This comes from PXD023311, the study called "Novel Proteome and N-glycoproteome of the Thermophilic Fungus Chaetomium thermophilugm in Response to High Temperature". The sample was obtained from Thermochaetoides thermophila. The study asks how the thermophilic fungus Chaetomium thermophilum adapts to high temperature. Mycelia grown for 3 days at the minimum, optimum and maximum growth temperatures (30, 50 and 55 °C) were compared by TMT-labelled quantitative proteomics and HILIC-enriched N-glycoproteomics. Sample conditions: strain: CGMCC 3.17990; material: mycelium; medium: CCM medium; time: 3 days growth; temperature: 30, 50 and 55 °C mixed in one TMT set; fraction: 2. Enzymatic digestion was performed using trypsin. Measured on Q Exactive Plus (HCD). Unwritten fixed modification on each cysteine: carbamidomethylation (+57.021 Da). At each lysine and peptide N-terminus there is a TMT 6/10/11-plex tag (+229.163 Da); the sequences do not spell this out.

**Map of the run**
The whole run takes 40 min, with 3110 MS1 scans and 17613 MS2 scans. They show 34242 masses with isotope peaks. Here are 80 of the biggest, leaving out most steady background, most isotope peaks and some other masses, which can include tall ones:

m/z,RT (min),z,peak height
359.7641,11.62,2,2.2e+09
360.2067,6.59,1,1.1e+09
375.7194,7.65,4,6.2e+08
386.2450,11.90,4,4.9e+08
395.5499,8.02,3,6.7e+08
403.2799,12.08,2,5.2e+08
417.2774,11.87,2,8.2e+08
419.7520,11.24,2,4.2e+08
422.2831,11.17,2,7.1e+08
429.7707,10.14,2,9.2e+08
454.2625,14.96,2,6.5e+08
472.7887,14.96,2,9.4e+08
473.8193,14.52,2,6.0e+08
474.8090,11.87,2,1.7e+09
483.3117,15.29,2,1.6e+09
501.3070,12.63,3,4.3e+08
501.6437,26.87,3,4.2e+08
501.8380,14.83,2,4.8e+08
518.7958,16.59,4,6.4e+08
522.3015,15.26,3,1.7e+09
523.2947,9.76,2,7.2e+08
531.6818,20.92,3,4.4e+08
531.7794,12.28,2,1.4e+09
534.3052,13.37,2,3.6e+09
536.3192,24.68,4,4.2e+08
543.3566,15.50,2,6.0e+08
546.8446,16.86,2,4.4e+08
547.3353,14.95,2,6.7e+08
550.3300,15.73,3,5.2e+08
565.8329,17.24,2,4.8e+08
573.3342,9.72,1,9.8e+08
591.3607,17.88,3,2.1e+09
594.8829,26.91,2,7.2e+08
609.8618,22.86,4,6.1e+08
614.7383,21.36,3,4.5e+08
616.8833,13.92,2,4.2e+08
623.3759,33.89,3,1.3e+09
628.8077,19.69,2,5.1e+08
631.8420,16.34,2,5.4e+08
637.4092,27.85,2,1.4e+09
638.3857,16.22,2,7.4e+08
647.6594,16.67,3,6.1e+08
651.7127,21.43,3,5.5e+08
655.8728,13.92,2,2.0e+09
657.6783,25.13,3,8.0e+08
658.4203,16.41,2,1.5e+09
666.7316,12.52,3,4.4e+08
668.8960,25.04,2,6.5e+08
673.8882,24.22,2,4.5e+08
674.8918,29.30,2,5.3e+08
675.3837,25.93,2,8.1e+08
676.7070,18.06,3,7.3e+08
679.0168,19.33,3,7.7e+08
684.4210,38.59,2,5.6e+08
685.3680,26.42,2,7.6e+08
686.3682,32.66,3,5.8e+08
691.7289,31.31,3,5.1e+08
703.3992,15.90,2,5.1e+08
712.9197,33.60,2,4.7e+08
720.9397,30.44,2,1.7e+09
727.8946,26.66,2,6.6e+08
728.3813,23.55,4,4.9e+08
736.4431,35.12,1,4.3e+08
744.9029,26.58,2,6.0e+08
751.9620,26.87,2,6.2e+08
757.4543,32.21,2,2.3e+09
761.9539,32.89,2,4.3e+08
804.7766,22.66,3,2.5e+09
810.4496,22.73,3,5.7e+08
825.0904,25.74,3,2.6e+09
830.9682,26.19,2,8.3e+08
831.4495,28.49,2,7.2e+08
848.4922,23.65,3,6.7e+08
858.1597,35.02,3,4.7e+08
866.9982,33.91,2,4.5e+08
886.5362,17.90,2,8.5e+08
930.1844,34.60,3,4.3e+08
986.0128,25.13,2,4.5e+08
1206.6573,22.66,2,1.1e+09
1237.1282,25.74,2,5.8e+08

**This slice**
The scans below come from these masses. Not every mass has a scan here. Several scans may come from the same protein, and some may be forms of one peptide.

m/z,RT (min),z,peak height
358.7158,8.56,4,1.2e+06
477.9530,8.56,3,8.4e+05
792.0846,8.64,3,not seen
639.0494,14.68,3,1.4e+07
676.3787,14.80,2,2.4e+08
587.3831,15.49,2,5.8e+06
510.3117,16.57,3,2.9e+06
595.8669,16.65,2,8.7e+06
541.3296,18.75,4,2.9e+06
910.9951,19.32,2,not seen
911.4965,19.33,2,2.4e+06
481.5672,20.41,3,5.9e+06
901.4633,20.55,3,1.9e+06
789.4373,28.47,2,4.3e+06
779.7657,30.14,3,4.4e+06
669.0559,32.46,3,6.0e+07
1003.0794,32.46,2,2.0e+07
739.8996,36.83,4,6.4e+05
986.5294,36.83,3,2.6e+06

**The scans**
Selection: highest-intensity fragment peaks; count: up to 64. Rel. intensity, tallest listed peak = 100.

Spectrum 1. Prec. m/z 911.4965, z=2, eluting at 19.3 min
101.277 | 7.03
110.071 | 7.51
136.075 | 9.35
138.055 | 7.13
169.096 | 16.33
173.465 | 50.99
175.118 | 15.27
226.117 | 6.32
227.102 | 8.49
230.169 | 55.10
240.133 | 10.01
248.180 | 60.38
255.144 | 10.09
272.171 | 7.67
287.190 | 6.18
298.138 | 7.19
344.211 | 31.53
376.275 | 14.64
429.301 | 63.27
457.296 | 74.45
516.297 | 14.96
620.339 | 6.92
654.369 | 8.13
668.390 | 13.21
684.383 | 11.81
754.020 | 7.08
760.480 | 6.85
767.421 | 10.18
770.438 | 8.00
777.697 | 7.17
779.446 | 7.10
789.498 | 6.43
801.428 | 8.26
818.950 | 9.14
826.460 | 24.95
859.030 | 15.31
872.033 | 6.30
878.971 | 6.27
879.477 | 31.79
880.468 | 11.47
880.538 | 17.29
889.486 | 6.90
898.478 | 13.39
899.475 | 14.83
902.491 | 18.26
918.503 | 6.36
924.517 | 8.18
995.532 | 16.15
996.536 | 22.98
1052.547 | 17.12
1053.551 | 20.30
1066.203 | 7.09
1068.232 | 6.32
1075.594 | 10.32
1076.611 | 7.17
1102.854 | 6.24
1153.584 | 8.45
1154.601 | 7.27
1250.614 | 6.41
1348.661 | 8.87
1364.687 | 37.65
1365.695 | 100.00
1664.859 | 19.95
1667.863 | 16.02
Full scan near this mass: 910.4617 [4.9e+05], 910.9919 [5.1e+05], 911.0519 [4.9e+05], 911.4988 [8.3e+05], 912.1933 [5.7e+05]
Proposed sequence: GGIPNTGPPPPTSFPR with an M+1 precursor (high, 99%)
Protein: Serine/threonine-protein phosphatase 2A activator (CTHT_0042360, G0SAI0, Chaetomium thermophilum)
Labelled peaks: y1+ (175.118) | whole tag (230.169) | y2-NH3+ (255.144) | y2+ (272.171) | b1+ (287.190) | b2+ (344.211) | a3+ (429.301) | b3+ (457.296) | b5+ (668.390) | y7+ (801.428) | b7+ (826.460) | y8-H2O+ (880.468) | y8+ (898.478) | y8+ iso1 (899.475) | y9+ (995.532) | y9+ iso1 (996.536) | y10+ (1052.547) | y10+ iso1 (1053.551) | y12-NH3+ (1250.614) | y13+ (1364.687) | y13+ iso1 (1365.695)

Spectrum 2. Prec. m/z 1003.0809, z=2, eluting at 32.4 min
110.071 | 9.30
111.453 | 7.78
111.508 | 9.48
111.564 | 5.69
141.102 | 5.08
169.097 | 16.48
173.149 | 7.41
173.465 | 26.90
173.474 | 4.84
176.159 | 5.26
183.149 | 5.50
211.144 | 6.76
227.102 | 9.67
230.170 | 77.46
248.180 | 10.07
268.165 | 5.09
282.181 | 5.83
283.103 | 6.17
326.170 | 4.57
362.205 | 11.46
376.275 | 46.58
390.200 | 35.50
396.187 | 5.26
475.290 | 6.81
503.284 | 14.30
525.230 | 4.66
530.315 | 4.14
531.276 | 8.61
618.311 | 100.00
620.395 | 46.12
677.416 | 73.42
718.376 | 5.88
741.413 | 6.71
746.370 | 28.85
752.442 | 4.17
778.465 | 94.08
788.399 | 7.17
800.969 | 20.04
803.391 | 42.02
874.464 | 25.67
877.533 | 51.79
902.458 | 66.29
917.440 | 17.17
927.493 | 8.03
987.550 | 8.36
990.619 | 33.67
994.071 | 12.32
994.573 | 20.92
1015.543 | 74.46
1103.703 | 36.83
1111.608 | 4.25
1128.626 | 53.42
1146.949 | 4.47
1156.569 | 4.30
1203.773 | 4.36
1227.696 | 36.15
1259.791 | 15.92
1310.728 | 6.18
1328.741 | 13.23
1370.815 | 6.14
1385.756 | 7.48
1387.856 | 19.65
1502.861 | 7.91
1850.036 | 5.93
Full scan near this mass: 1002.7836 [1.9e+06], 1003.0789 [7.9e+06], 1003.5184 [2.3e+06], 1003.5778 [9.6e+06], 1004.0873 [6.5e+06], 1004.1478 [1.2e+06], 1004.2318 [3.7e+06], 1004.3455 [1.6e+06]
Proposed sequence: CLDQGVLLVTGPFK (high, 99%)
Protein: 60S ribosomal protein L6 (CTHT_0009640, G0S0D6, Chaetomium thermophilum)
Labelled peaks: whole tag (230.170) | a1+ (362.205) | y1+ (376.275) | b1+ (390.200) | a2+ (475.290) | b2+ (503.284) | b3+ (618.311) | y3+ (620.395) | y4+ (677.416) | a4+ (718.376) | b4+ (746.370) | y5+ (778.465) | b5+ (803.391) | a6+ (874.464) | y6+ (877.533) | b6+ (902.458) | a7+ (987.550) | y7+ (990.619) | precursor-H2O++ (994.071) | precursor-NH3++ (994.573) | b7+ (1015.543) | y8+ (1103.703) | b8-NH3+ (1111.608) | b8+ (1128.626) | b9+ (1227.696) | y10+ (1259.791) | b10-H2O+ (1310.728) | b10+ (1328.741) | y11-NH3+ (1370.815) | b11+ (1385.756) | y11+ (1387.856)

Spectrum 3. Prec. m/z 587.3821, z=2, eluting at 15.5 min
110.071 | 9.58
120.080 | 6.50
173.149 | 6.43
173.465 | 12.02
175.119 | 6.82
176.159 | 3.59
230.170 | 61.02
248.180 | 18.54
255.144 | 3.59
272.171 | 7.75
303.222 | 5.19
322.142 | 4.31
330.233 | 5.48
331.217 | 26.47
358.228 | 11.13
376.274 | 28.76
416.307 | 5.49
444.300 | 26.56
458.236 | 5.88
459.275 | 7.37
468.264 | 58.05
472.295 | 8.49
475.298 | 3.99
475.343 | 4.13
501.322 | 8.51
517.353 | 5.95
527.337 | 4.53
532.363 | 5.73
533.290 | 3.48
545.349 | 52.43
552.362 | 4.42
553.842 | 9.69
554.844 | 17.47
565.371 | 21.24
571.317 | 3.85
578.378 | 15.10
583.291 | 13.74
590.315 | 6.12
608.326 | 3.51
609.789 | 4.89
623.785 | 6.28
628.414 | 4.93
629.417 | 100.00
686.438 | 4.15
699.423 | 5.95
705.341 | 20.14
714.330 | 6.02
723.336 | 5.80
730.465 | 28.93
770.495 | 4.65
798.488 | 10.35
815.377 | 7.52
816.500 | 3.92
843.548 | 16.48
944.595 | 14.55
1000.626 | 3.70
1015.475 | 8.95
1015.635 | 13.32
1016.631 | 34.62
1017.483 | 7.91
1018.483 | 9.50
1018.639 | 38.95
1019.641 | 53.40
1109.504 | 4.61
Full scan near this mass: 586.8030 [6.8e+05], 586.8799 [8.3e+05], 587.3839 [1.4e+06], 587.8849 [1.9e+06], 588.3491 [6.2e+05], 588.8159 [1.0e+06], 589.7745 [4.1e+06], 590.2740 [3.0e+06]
Proposed sequence: TLTPGVK (high, 99%)
Protein: N-acetyltransferase domain-containing protein (CTHT_0038470, G0S8L1, Chaetomium thermophilum)
Labelled peaks: whole tag (230.170) | a1+ (303.222) | b1+ (331.217) | y1+ (376.274) | a2+ (416.307) | b2+ (444.300) | y2+ (475.343) | a3+ (517.353) | b3-H2O+ (527.337) | y3+ (532.363) | b3+ (545.349) | precursor-H2O++ (578.378) | y4+ (629.417) | b5+ (699.423) | y5+ (730.465) | a6+ (770.495) | b6+ (798.488) | y6+ (843.548)

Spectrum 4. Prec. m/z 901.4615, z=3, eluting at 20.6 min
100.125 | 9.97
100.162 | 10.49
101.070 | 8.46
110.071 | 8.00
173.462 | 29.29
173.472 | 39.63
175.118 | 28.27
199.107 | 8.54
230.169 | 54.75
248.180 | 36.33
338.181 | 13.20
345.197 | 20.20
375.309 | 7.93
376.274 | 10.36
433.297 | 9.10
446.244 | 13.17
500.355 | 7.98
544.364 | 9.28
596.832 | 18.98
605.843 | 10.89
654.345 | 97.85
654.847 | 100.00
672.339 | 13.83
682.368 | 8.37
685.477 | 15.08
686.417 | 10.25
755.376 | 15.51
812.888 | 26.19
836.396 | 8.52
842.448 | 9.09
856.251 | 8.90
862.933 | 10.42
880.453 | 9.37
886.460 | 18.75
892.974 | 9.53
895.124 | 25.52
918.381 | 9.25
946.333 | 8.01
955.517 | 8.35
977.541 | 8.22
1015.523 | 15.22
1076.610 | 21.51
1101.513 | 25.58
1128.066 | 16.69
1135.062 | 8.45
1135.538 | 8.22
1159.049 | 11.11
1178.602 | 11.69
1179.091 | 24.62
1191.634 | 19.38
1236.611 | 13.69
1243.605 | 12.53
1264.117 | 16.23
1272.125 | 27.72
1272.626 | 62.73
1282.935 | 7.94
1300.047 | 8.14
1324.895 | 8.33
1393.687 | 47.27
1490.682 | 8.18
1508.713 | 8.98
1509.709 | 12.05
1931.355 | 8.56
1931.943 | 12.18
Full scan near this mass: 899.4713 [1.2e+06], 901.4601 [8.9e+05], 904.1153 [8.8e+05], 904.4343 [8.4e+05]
Proposed sequence: DTPEYKN(deam)SDDVYQGEIIVR with an M+2 precursor (fairly high, 90%)
Protein: AMP-dependent synthetase/ligase domain-containing protein (CTHT_0028540, G0S7R4, Chaetomium thermophilum)
Labelled peaks: immonium Q (101.070) | y1+ (175.118) | whole tag (230.169) | b1+ (345.197) | b2+ (446.244) | y4+ (500.355) | b6++ (596.832) | b7++ (654.345) | b7++ iso1 (654.847) | b4+ (672.339) | y6+ (686.417) | b9++ (755.376) | b10++ (812.888) | precursor-NH3+++ (895.124) | y8+ (977.541) | y9+ (1076.610) | y17++ (1128.066) | y18++ (1178.602) | y10+ (1191.634) | y12+ (1393.687) | y13+ (1508.713) | y13+ iso1 (1509.709)

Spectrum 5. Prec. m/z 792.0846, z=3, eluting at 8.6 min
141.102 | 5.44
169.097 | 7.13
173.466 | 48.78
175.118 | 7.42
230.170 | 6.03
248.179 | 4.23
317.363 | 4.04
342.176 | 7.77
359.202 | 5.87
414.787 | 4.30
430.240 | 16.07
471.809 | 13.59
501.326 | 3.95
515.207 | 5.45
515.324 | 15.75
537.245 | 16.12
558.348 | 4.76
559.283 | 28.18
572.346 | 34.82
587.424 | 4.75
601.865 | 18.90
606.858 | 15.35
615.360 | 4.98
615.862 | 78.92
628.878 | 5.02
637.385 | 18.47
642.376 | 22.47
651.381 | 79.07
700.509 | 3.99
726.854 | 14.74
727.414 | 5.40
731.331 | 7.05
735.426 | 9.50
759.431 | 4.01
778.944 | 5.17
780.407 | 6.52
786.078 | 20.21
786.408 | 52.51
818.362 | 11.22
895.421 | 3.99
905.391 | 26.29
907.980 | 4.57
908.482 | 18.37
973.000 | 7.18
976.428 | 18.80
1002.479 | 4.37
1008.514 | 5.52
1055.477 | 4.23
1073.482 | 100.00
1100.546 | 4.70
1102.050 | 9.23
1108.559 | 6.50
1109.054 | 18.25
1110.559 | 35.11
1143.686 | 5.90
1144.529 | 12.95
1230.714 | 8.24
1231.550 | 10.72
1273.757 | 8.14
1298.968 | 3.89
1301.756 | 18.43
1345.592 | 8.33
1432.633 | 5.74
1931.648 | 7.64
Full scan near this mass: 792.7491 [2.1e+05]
Proposed sequence: KLQNSNSAPASSGDEAPSR (high, 99%)
Protein: Serine/threonine-protein kinase MEC1 (CTHT_0014570, G0S1R8, Chaetomium thermophilum)
Labelled peaks: internal AP-CO (141.102) | internal AP (169.097) | y1+ (175.118) | whole tag (230.170) | y3-NH3+ (342.176) | y3+ (359.202) | b3++ (414.787) | y4+ (430.240) | b4++ (471.809) | internal PASSGD (515.207) | b5++ (515.324) | y11++ (537.245) | y5+ (559.283) | b6++ (572.346) | b1+ (587.424) | b7-H2O++ (606.858) | b7++ (615.862) | b8-H2O++ (642.376) | b8++ (651.381) | b2+ (700.509) | y7+ (731.331) | b10++ (735.426) | b11++ (778.944) | precursor-H2O+++ (786.078) | precursor-NH3+++ (786.408) | y8+ (818.362) | y9+ (905.391) | b14++ (908.482) | b15++ (973.000) | y10+ (976.428) | b16++ (1008.514) | y11-H2O+ (1055.477) | y11+ (1073.482) | b6+ (1143.686) | y12+ (1144.529) | b7+ (1230.714) | y13+ (1231.550) | a8+ (1273.757) | b8+ (1301.756) | y14+ (1345.592) | y15+ (1432.633)

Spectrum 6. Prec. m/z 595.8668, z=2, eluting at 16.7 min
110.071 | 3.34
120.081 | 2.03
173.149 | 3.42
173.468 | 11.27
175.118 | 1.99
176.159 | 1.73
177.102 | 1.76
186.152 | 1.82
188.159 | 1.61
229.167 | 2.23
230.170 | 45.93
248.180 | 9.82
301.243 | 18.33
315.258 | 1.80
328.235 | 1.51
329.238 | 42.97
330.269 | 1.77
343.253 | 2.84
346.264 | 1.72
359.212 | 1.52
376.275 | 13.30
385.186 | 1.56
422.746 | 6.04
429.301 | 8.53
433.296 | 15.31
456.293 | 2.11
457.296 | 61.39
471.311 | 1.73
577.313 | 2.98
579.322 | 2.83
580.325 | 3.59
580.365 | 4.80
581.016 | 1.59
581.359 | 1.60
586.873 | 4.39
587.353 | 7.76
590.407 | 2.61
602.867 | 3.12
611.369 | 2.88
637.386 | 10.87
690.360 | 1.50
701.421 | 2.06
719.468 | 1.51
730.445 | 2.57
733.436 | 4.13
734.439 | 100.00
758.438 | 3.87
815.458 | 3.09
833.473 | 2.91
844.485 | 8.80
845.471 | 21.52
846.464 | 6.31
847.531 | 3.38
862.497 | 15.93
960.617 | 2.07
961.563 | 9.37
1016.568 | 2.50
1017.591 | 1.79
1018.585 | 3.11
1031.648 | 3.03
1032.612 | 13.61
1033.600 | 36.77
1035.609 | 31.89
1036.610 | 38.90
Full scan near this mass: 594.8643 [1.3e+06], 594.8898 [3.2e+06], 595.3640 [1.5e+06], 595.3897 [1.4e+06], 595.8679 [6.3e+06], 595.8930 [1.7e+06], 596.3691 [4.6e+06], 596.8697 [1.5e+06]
Proposed sequence: VQPGFGK (high, 99%)
Protein: Putative mitochondrial chaperone protein (CTHT_0056430, G0SC96, Chaetomium thermophilum)
Labelled peaks: immonium F (120.081) | whole tag (230.170) | a1+ (301.243) | b1+ (329.238) | y5-NH3++ (359.212) | y1+ (376.275) | a2+ (429.301) | y2+ (433.296) | b2+ (457.296) | y3+ (580.365) | precursor-NH3++ (587.353) | b4+ (611.369) | y4+ (637.386) | a5+ (730.445) | y5+ (734.439) | b5+ (758.438) | b6+ (815.458) | y6-NH3+ (845.471) | y6+ (862.497)

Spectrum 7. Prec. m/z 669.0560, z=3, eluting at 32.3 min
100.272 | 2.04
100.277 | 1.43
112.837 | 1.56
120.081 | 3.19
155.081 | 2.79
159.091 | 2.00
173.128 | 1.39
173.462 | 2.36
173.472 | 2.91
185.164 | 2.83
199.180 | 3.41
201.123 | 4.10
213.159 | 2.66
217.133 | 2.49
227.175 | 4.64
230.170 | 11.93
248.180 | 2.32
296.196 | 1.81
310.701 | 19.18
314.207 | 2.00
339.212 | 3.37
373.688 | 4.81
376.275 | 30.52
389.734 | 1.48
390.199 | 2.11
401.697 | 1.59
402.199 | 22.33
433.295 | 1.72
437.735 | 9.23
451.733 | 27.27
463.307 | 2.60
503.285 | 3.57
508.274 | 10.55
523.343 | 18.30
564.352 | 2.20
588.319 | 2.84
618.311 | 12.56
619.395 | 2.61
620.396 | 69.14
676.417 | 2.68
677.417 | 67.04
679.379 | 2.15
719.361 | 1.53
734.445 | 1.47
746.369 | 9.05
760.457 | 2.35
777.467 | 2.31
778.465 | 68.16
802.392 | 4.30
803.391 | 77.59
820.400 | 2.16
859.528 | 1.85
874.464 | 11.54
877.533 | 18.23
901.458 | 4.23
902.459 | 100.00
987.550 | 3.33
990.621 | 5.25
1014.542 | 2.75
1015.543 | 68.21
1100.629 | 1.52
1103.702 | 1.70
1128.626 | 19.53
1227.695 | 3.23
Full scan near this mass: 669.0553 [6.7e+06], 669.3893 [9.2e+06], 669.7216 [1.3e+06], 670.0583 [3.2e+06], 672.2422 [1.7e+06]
Same neutral mass as scan 2, in a different charge state and at about the same time. The peaks in common include scan 2's b9+, y1+, y3+, y4+, y5+, y6+, y7+ and y8+.
Proposed sequence: CLDQGVLLVTGPFK (high, 99%)
Protein: 60S ribosomal protein L6 (CTHT_0009640, G0S0D6, Chaetomium thermophilum)
Labelled peaks: immonium F (120.081) | internal GP (155.081) | internal VT-CO (173.128) | internal VL-CO (185.164) | internal LL-CO (199.180) | internal VT (201.123) | internal VL (213.159) | internal LL (227.175) | whole tag (230.170) | internal LVT-H2O (296.196) | y3++ (310.701) | internal LVT (314.207) | y4++ (339.212) | y1+ (376.275) | y5++ (389.734) | b1+ (390.199) | b2+ (503.285) | y2+ (523.343) | b3+ (618.311) | y3+ (620.396) | y4+ (677.417) | b4+ (746.369) | y5-H2O+ (760.457) | y5+ (778.465) | b5+ (803.391) | y6-H2O+ (859.528) | a6+ (874.464) | y6+ (877.533) | b6+ (902.459) | a7+ (987.550) | y7+ (990.621) | b7+ (1015.543) | a8+ (1100.629) | y8+ (1103.702) | b8+ (1128.626) | b9+ (1227.695)

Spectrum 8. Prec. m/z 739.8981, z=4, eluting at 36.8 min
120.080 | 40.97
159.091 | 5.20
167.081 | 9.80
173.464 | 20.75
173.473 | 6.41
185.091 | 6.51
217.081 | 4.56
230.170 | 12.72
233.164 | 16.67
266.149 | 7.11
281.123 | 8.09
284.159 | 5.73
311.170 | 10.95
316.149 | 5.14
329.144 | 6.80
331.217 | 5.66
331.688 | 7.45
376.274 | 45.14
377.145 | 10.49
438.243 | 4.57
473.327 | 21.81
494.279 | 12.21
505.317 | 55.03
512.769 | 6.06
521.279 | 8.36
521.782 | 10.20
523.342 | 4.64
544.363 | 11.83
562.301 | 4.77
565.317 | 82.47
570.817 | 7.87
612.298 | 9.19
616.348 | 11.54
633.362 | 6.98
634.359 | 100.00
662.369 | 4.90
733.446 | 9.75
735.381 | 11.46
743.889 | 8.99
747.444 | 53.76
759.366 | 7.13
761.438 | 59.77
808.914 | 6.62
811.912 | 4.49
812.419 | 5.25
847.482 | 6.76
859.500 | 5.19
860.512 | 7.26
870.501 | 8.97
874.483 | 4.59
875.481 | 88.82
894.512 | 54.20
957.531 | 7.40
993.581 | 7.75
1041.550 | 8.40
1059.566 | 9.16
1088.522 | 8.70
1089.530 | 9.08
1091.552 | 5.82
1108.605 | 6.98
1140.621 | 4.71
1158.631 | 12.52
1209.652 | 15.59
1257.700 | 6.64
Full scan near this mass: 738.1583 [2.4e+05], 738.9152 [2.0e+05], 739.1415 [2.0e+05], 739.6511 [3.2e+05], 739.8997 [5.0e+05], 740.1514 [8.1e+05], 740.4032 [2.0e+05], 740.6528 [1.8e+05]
Proposed sequence: TYAPVNPSVVNDFITDVFIEEK with an M+1 precursor (high, 99%)
Protein: Serine/threonine-protein kinase MEC1 (CTHT_0014570, G0S1R8, Chaetomium thermophilum)
Labelled peaks: immonium F (120.080) | internal PS-H2O (167.081) | internal PS (185.091) | internal TD (217.081) | whole tag (230.170) | internal PSV-H2O (266.149) | internal PSV (284.159) | internal PVN (311.170) | internal TDV (316.149) | internal VND (329.144) | b1+ (331.217) | y1+ (376.274) | internal NDF (377.145) | b2+ (494.279) | y2+ (505.317) | b3+ (565.317) | internal PSVVND (612.298) | y3-H2O+ (616.348) | y3+ (634.359) | b4+ (662.369) | a5+ (733.446) | y4+ (747.444) | b5+ (761.438) | a6+ (847.482) | b6+ (875.481) | y5+ (894.512) | y6+ (993.581) | b8-H2O+ (1041.550) | b8+ (1059.566) | y7+ (1108.605) | b9-H2O+ (1140.621) | b9+ (1158.631) | y8+ (1209.652) | b10+ (1257.700)

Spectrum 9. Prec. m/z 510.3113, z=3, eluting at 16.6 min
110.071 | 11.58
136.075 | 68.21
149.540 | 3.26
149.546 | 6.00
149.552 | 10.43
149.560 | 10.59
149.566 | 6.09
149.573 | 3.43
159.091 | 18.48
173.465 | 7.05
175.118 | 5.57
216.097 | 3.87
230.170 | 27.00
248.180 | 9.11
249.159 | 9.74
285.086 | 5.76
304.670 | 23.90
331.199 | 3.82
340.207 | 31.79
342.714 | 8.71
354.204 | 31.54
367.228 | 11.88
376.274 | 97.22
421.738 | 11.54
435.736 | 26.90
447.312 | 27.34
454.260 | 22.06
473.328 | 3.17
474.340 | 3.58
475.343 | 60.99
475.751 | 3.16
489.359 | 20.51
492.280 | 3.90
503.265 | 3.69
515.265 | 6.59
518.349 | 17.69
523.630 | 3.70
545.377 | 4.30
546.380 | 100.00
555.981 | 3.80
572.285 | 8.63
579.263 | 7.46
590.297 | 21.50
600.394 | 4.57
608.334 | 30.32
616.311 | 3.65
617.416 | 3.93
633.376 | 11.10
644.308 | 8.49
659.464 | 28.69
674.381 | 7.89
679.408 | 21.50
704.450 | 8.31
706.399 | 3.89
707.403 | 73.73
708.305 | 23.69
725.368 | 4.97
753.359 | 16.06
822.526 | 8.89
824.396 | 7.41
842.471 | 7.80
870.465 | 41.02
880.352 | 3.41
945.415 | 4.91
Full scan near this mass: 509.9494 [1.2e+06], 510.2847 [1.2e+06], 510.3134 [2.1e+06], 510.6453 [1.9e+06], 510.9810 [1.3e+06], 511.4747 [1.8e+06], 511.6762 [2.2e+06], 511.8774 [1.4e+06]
Proposed sequence: HSPGVYIAVK (high, 99%)
Protein: Putative mitochondrial chaperone protein (CTHT_0056430, G0SC96, Chaetomium thermophilum)
Labelled peaks: immonium H (110.071) | immonium Y (136.075) | whole tag (230.170) | b4++ (304.670) | b5++ (354.204) | b1+ (367.228) | y1+ (376.274) | b6++ (435.736) | b2+ (454.260) | y2+ (475.343) | b7++ (492.280) | y3+ (546.380) | b4+ (608.334) | y4+ (659.464) | a5+ (679.408) | b5+ (707.403) | y5+ (822.526) | a6+ (842.471) | b6+ (870.465)
Probable co-eluting peptide: SDASYASQLK (3+), giving y2+ (489.359) | b3+ (503.265) | b4+ (590.297) | y3+ (617.416) | y4+ (704.450) | b5+ (753.359) | b6+ (824.396)

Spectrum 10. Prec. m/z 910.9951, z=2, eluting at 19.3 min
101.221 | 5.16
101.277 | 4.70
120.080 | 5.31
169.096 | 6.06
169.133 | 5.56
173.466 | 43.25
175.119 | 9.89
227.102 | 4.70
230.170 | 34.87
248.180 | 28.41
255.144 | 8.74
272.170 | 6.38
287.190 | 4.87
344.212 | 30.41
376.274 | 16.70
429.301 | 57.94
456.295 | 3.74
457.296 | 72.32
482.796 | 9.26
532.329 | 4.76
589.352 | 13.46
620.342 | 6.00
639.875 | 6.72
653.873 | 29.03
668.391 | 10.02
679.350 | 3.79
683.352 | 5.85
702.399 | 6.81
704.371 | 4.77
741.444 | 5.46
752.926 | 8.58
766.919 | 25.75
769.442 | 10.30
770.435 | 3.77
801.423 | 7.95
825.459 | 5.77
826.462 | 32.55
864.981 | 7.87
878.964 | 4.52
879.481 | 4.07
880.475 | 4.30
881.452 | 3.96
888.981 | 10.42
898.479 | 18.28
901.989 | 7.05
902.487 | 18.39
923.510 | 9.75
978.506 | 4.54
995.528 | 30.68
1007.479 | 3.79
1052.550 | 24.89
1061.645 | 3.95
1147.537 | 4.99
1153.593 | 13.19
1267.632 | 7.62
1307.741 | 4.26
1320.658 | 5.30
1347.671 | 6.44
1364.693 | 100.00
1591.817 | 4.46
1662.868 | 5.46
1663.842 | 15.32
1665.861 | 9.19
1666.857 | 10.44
Proposed sequence: GGIPNTGPPPPTSFPR (high, 99%)
Protein: Serine/threonine-protein phosphatase 2A activator (CTHT_0042360, G0SAI0, Chaetomium thermophilum)
Labelled peaks: immonium F (120.080) | y1+ (175.119) | whole tag (230.170) | y2-NH3+ (255.144) | y2+ (272.170) | b1+ (287.190) | b2+ (344.212) | a3+ (429.301) | b3+ (457.296) | b5+ (668.391) | y6+ (704.371) | a6+ (741.444) | b6+ (769.442) | y7+ (801.423) | b7+ (826.462) | y8-NH3+ (881.452) | y8+ (898.479) | precursor-H2O++ (901.989) | precursor-NH3++ (902.487) | b8+ (923.510) | y9-NH3+ (978.506) | y9+ (995.528) | y10+ (1052.550) | y11+ (1153.593) | y12+ (1267.632) | y13-NH3+ (1347.671) | y13+ (1364.693)

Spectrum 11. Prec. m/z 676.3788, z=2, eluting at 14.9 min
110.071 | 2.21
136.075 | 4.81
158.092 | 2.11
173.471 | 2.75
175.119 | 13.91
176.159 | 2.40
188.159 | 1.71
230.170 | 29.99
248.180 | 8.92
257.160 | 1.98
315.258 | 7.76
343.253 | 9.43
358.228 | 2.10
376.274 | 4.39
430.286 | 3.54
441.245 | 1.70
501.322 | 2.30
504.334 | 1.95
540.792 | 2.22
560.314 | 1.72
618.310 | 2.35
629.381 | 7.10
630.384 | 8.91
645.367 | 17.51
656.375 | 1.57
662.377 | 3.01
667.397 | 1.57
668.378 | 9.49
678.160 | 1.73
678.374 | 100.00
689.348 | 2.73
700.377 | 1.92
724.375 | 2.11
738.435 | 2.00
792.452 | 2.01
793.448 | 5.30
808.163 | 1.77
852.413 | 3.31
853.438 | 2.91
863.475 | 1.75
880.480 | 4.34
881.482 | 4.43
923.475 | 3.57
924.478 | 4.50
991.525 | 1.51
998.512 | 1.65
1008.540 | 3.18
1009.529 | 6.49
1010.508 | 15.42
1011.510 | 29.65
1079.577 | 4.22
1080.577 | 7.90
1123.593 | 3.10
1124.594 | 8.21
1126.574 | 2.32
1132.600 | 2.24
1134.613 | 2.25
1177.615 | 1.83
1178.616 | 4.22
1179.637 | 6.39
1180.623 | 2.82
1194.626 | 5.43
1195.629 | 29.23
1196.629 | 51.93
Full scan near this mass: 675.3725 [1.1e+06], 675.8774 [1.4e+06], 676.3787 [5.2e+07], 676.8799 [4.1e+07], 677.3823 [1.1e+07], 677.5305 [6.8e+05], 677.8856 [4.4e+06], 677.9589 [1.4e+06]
Proposed sequence: ISAQYSQAVR (fairly high, 90%)
Protein: SGNH hydrolase-type esterase domain-containing protein (CTHT_0024070, G0S548, Chaetomium thermophilum)
Labelled peaks: immonium Y (136.075) | y1-NH3+ (158.092) | y1+ (175.119) | whole tag (230.170) | y2-NH3+ (257.160) | a1+ (315.258) | b1+ (343.253) | b2+ (430.286) | b3+ (501.322) | y5+ (560.314) | b4+ (629.381)

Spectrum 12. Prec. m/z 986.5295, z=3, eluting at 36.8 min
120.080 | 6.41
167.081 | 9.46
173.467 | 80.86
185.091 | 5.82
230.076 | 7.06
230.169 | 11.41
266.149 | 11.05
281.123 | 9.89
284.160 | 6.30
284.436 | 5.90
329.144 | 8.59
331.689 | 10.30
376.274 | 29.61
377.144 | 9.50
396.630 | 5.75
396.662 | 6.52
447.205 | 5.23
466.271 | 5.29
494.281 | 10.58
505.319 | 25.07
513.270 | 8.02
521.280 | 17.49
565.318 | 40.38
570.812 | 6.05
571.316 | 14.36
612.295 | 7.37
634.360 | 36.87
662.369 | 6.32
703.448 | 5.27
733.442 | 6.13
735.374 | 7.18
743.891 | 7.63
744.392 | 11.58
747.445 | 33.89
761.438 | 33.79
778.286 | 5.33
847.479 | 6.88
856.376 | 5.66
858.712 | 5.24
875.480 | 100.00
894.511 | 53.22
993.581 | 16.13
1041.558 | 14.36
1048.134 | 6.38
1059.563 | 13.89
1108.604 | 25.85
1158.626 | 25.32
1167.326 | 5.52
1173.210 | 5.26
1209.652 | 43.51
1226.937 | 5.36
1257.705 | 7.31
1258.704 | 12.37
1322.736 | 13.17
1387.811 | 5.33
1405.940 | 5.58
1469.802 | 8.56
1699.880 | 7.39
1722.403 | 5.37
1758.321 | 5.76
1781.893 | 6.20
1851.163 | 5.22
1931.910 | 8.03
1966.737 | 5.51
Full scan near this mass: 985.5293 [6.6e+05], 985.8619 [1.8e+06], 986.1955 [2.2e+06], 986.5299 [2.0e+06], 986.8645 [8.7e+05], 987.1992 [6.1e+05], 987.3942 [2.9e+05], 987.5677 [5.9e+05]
Proposed sequence: TYAPVNPSVVNDFITDVFIEEK with an M+2 precursor (high, 99%)
Protein: Serine/threonine-protein kinase MEC1 (CTHT_0014570, G0S1R8, Chaetomium thermophilum)
Labelled peaks: immonium F (120.080) | internal PS-H2O (167.081) | internal PS (185.091) | internal ND (230.076) | whole tag (230.169) | internal PSV-H2O (266.149) | internal PSV (284.160) | internal VND (329.144) | y1+ (376.274) | internal NDF (377.144) | b2+ (494.281) | y2+ (505.319) | b3+ (565.318) | internal PSVVND (612.295) | y3+ (634.360) | b4+ (662.369) | a5+ (733.442) | y4+ (747.445) | b5+ (761.438) | a6+ (847.479) | b6+ (875.480) | y5+ (894.511) | y6+ (993.581) | b8-H2O+ (1041.558) | b8+ (1059.563) | y7+ (1108.604) | b9+ (1158.626) | y8+ (1209.652) | b10+ (1257.705) | b10+ iso1 (1258.704) | y9+ (1322.736) | y10+ (1469.802)

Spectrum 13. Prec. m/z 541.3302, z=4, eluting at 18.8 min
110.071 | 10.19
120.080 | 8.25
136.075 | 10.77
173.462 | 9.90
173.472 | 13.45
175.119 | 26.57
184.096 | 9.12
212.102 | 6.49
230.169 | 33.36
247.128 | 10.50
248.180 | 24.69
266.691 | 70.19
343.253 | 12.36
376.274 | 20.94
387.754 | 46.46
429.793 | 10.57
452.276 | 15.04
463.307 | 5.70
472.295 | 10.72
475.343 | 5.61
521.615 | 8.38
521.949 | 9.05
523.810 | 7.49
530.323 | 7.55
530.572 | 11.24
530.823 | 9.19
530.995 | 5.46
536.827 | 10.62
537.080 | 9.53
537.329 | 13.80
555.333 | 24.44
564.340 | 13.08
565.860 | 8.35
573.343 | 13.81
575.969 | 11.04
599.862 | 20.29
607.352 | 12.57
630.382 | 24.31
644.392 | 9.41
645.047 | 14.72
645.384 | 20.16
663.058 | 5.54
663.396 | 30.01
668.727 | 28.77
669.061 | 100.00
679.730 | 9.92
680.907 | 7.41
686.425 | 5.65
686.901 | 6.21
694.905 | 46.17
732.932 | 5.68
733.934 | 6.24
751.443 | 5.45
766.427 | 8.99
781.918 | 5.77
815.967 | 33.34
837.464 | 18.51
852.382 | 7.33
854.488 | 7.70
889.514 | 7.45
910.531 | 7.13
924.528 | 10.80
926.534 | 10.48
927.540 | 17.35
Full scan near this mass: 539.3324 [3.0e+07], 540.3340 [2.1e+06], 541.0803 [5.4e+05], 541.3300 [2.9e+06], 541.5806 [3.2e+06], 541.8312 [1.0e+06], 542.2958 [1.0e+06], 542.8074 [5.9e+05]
Proposed sequence: LETLSKEEIEKR (high, 99%)
Protein: Putative chromatin structure-remodeling complex protein (CTHT_0030980, G0S475, Chaetomium thermophilum)
Labelled peaks: y1+ (175.119) | whole tag (230.169) | y2++ (266.691) | b1+ (343.253) | y4++ (387.754) | y5++ (452.276) | b2+ (472.295) | precursor-H2O++++ (536.827) | precursor-H2O++++ iso1 (537.080) | precursor-H2O++++ iso2 (537.329) | b3-H2O+ (555.333) | y10+++ (564.340) | b6++ (565.860) | b3+ (573.343) | y11+++ (607.352) | b7++ (630.382) | y3-NH3+ (644.392) | b11+++ (663.396) | b4+ (686.425) | b8++ (694.905) | b9++ (751.443) | b10++ (815.967) | y11++ (910.531)

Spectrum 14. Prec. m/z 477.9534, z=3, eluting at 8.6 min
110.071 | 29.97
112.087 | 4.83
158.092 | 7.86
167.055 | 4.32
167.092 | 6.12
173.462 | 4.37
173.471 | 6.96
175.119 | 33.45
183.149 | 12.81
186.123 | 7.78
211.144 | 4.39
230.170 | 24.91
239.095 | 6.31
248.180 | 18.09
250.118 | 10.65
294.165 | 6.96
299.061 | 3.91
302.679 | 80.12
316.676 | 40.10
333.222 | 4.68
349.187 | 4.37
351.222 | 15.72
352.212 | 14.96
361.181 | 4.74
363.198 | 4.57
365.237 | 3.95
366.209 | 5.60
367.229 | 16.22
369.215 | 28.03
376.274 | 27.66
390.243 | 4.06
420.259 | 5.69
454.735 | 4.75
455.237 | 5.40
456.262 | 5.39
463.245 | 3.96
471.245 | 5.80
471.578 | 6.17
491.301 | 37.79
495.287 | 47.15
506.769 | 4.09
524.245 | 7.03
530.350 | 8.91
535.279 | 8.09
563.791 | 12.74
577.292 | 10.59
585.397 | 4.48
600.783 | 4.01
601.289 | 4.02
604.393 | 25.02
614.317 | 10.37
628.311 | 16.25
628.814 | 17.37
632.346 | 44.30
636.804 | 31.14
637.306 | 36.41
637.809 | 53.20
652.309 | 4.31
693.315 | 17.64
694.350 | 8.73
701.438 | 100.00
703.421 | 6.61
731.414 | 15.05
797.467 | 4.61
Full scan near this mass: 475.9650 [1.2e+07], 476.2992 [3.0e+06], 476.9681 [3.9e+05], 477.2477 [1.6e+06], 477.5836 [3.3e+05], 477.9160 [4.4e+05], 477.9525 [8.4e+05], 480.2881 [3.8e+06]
Proposed sequence: HQHVPLDK (high, 99%)
Protein: SGNH hydrolase-type esterase domain-containing protein (CTHT_0024070, G0S548, Chaetomium thermophilum)
Labelled peaks: immonium H (110.071) | whole tag (230.170) | b3++ (316.676) | y4++ (351.222) | b4++ (366.209) | b1+ (367.229) | y1+ (376.274) | y2+ (491.301) | b2+ (495.287) | b3+ (632.346) | y4+ (701.438) | a4+ (703.421) | b4+ (731.414)

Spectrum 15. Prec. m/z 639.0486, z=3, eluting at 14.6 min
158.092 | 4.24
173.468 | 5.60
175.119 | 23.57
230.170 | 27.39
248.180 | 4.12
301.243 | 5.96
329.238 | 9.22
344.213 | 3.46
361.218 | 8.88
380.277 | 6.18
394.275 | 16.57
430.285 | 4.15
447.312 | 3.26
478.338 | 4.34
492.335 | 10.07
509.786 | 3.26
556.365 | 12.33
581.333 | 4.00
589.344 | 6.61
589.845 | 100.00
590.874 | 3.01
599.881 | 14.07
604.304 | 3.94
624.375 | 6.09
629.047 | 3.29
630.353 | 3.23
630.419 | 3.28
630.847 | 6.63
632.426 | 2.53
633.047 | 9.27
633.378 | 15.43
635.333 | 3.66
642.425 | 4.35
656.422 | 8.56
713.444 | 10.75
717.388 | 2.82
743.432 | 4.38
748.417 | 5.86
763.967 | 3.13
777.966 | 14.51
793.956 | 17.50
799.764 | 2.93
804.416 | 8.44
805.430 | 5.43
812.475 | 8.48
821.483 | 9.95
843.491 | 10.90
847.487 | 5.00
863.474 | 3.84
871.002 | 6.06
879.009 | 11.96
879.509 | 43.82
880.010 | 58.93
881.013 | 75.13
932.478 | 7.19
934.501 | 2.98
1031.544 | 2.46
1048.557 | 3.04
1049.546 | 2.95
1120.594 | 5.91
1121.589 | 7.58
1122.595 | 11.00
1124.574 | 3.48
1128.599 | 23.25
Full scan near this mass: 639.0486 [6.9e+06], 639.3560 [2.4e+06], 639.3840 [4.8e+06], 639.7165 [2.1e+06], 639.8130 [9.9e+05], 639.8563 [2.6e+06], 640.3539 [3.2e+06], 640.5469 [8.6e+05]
Proposed sequence: VTKPVQSINESVR (high, 99%)
Protein: Large ribosomal subunit protein mL43 (CTHT_0025660, G0S614, Chaetomium thermophilum)
Labelled peaks: y1-NH3+ (158.092) | y1+ (175.119) | whole tag (230.170) | a1+ (301.243) | b1+ (329.238) | y3+ (361.218) | b3++ (394.275) | b2+ (430.285) | b5++ (492.335) | b6++ (556.365) | b7-H2O++ (590.874) | b7++ (599.881) | y5+ (604.304) | precursor-H2O+++ (633.047) | precursor-NH3+++ (633.378) | b8++ (656.422) | b9++ (713.444) | y6+ (717.388) | y11++ (743.432) | b10++ (777.966) | y12++ (793.956) | y7+ (804.416) | b11-H2O++ (812.475) | b11++ (821.483) | y8+ (932.478) | y9+ (1031.544) | y10+ (1128.599)

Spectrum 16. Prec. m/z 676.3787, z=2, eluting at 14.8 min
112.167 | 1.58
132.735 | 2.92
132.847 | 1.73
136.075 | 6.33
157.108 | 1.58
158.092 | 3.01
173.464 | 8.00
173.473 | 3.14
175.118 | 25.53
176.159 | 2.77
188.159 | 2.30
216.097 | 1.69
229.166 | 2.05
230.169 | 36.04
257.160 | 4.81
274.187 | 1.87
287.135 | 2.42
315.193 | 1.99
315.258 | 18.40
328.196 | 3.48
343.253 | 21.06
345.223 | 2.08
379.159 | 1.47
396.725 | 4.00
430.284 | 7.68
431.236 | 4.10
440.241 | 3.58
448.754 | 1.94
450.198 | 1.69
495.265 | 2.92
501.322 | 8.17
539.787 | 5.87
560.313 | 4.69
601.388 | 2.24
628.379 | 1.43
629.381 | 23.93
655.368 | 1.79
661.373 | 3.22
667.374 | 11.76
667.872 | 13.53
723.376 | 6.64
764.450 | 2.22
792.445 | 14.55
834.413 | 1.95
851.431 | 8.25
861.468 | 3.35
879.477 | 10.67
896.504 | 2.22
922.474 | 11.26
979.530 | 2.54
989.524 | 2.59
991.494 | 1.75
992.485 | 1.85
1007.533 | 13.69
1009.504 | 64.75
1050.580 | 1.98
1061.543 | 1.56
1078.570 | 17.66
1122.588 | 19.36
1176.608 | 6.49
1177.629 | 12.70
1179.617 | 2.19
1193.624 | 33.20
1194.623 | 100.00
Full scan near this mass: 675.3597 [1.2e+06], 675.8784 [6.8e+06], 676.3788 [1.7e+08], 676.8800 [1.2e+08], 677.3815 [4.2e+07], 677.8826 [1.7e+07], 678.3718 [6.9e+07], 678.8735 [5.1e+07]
The same precursor as scan 11 and at about the same time. Recurring here: that scan's b1+, b2+, b3+, b4+, y1+ and y5+.
Proposed sequence: ISAQYSQAVR (high, 99%)
Protein: SGNH hydrolase-type esterase domain-containing protein (CTHT_0024070, G0S548, Chaetomium thermophilum)
Labelled peaks: immonium Y (136.075) | y1-H2O+ (157.108) | y1-NH3+ (158.092) | y1+ (175.118) | internal SQ (216.097) | whole tag (230.169) | y2-NH3+ (257.160) | y2+ (274.187) | internal SAQ (287.135) | a1+ (315.258) | y3-NH3+ (328.196) | b1+ (343.253) | y3+ (345.223) | internal QYS (379.159) | b2+ (430.284) | internal SAQY (450.198) | b3+ (501.322) | y5+ (560.313) | a4+ (601.388) | b4+ (629.381) | precursor-H2O++ (667.374) | precursor-H2O++ iso1 (667.872) | y6+ (723.376) | a5+ (764.450) | b5+ (792.445) | y7-NH3+ (834.413) | y7+ (851.431) | b6-H2O+ (861.468) | b6+ (879.477) | y8+ (922.474) | b7-H2O+ (989.524) | y9-H2O+ (991.494) | y9-NH3+ (992.485) | b7+ (1007.533) | y9+ (1009.504) | a8+ (1050.580) | b8-NH3+ (1061.543) | b8+ (1078.570) | b9+ (1177.629)

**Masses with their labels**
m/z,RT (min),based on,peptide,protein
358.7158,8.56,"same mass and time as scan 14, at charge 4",HQHVPLDK,SGNH hydrolase-type esterase domain-containing protein (G0S548)
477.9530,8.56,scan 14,HQHVPLDK,SGNH hydrolase-type esterase domain-containing protein (G0S548)
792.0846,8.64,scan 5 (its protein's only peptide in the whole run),KLQNSNSAPASSGDEAPSR,Serine/threonine-protein kinase MEC1 (G0S1R8) (rests on one peptide)
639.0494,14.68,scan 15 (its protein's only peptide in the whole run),VTKPVQSINESVR,Large ribosomal subunit protein mL43 (G0S614) (rests on one peptide)
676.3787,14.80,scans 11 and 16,ISAQYSQAVR,SGNH hydrolase-type esterase domain-containing protein (G0S548)
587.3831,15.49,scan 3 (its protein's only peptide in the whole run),TLTPGVK,N-acetyltransferase domain-containing protein (G0S8L1) (rests on one peptide)
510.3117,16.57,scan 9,HSPGVYIAVK,Putative mitochondrial chaperone protein (G0SC96)
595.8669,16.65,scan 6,VQPGFGK,Putative mitochondrial chaperone protein (G0SC96)
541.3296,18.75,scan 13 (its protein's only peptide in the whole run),LETLSKEEIEKR,Putative chromatin structure-remodeling complex protein (G0S475) (rests on one peptide)
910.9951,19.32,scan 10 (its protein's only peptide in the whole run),GGIPNTGPPPPTSFPR,Serine/threonine-protein phosphatase 2A activator (G0SAI0) (rests on one peptide)
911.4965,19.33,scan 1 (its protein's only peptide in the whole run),GGIPNTGPPPPTSFPR with an M+1 precursor,Serine/threonine-protein phosphatase 2A activator (G0SAI0) (rests on one peptide)
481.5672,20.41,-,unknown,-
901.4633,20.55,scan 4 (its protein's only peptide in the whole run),DTPEYKN(deam)SDDVYQGEIIVR with an M+2 precursor,AMP-dependent synthetase/ligase domain-containing protein (G0S7R4) (rests on one peptide)
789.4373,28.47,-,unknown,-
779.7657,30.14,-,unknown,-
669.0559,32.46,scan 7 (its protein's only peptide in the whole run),CLDQGVLLVTGPFK,60S ribosomal protein L6 (G0S0D6) (rests on one peptide)
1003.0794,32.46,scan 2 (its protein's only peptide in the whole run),CLDQGVLLVTGPFK,60S ribosomal protein L6 (G0S0D6) (rests on one peptide)
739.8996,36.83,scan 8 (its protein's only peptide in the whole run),TYAPVNPSVVNDFITDVFIEEK with an M+1 precursor,Serine/threonine-protein kinase MEC1 (G0S1R8) (rests on one peptide)
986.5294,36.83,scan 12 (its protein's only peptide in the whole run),TYAPVNPSVVNDFITDVFIEEK with an M+2 precursor,Serine/threonine-protein kinase MEC1 (G0S1R8) (rests on one peptide)

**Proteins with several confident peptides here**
- Scans 5, 8 and 12: 2 peptides of Serine/threonine-protein kinase MEC1 (CTHT_0014570, G0S1R8, Chaetomium thermophilum). These scans cover residues 19-40 and 208-226 of its 2963 residues.
- Scans 6 and 9: 2 peptides of Putative mitochondrial chaperone protein (CTHT_0056430, G0SC96, Chaetomium thermophilum). These scans cover residues 167-173 and 178-187 of its 519 residues.
- Scans 11, 14 and 16: 2 peptides of SGNH hydrolase-type esterase domain-containing protein (CTHT_0024070, G0S548, Chaetomium thermophilum). These scans cover residues 93-100 and 152-161 of its 272 residues.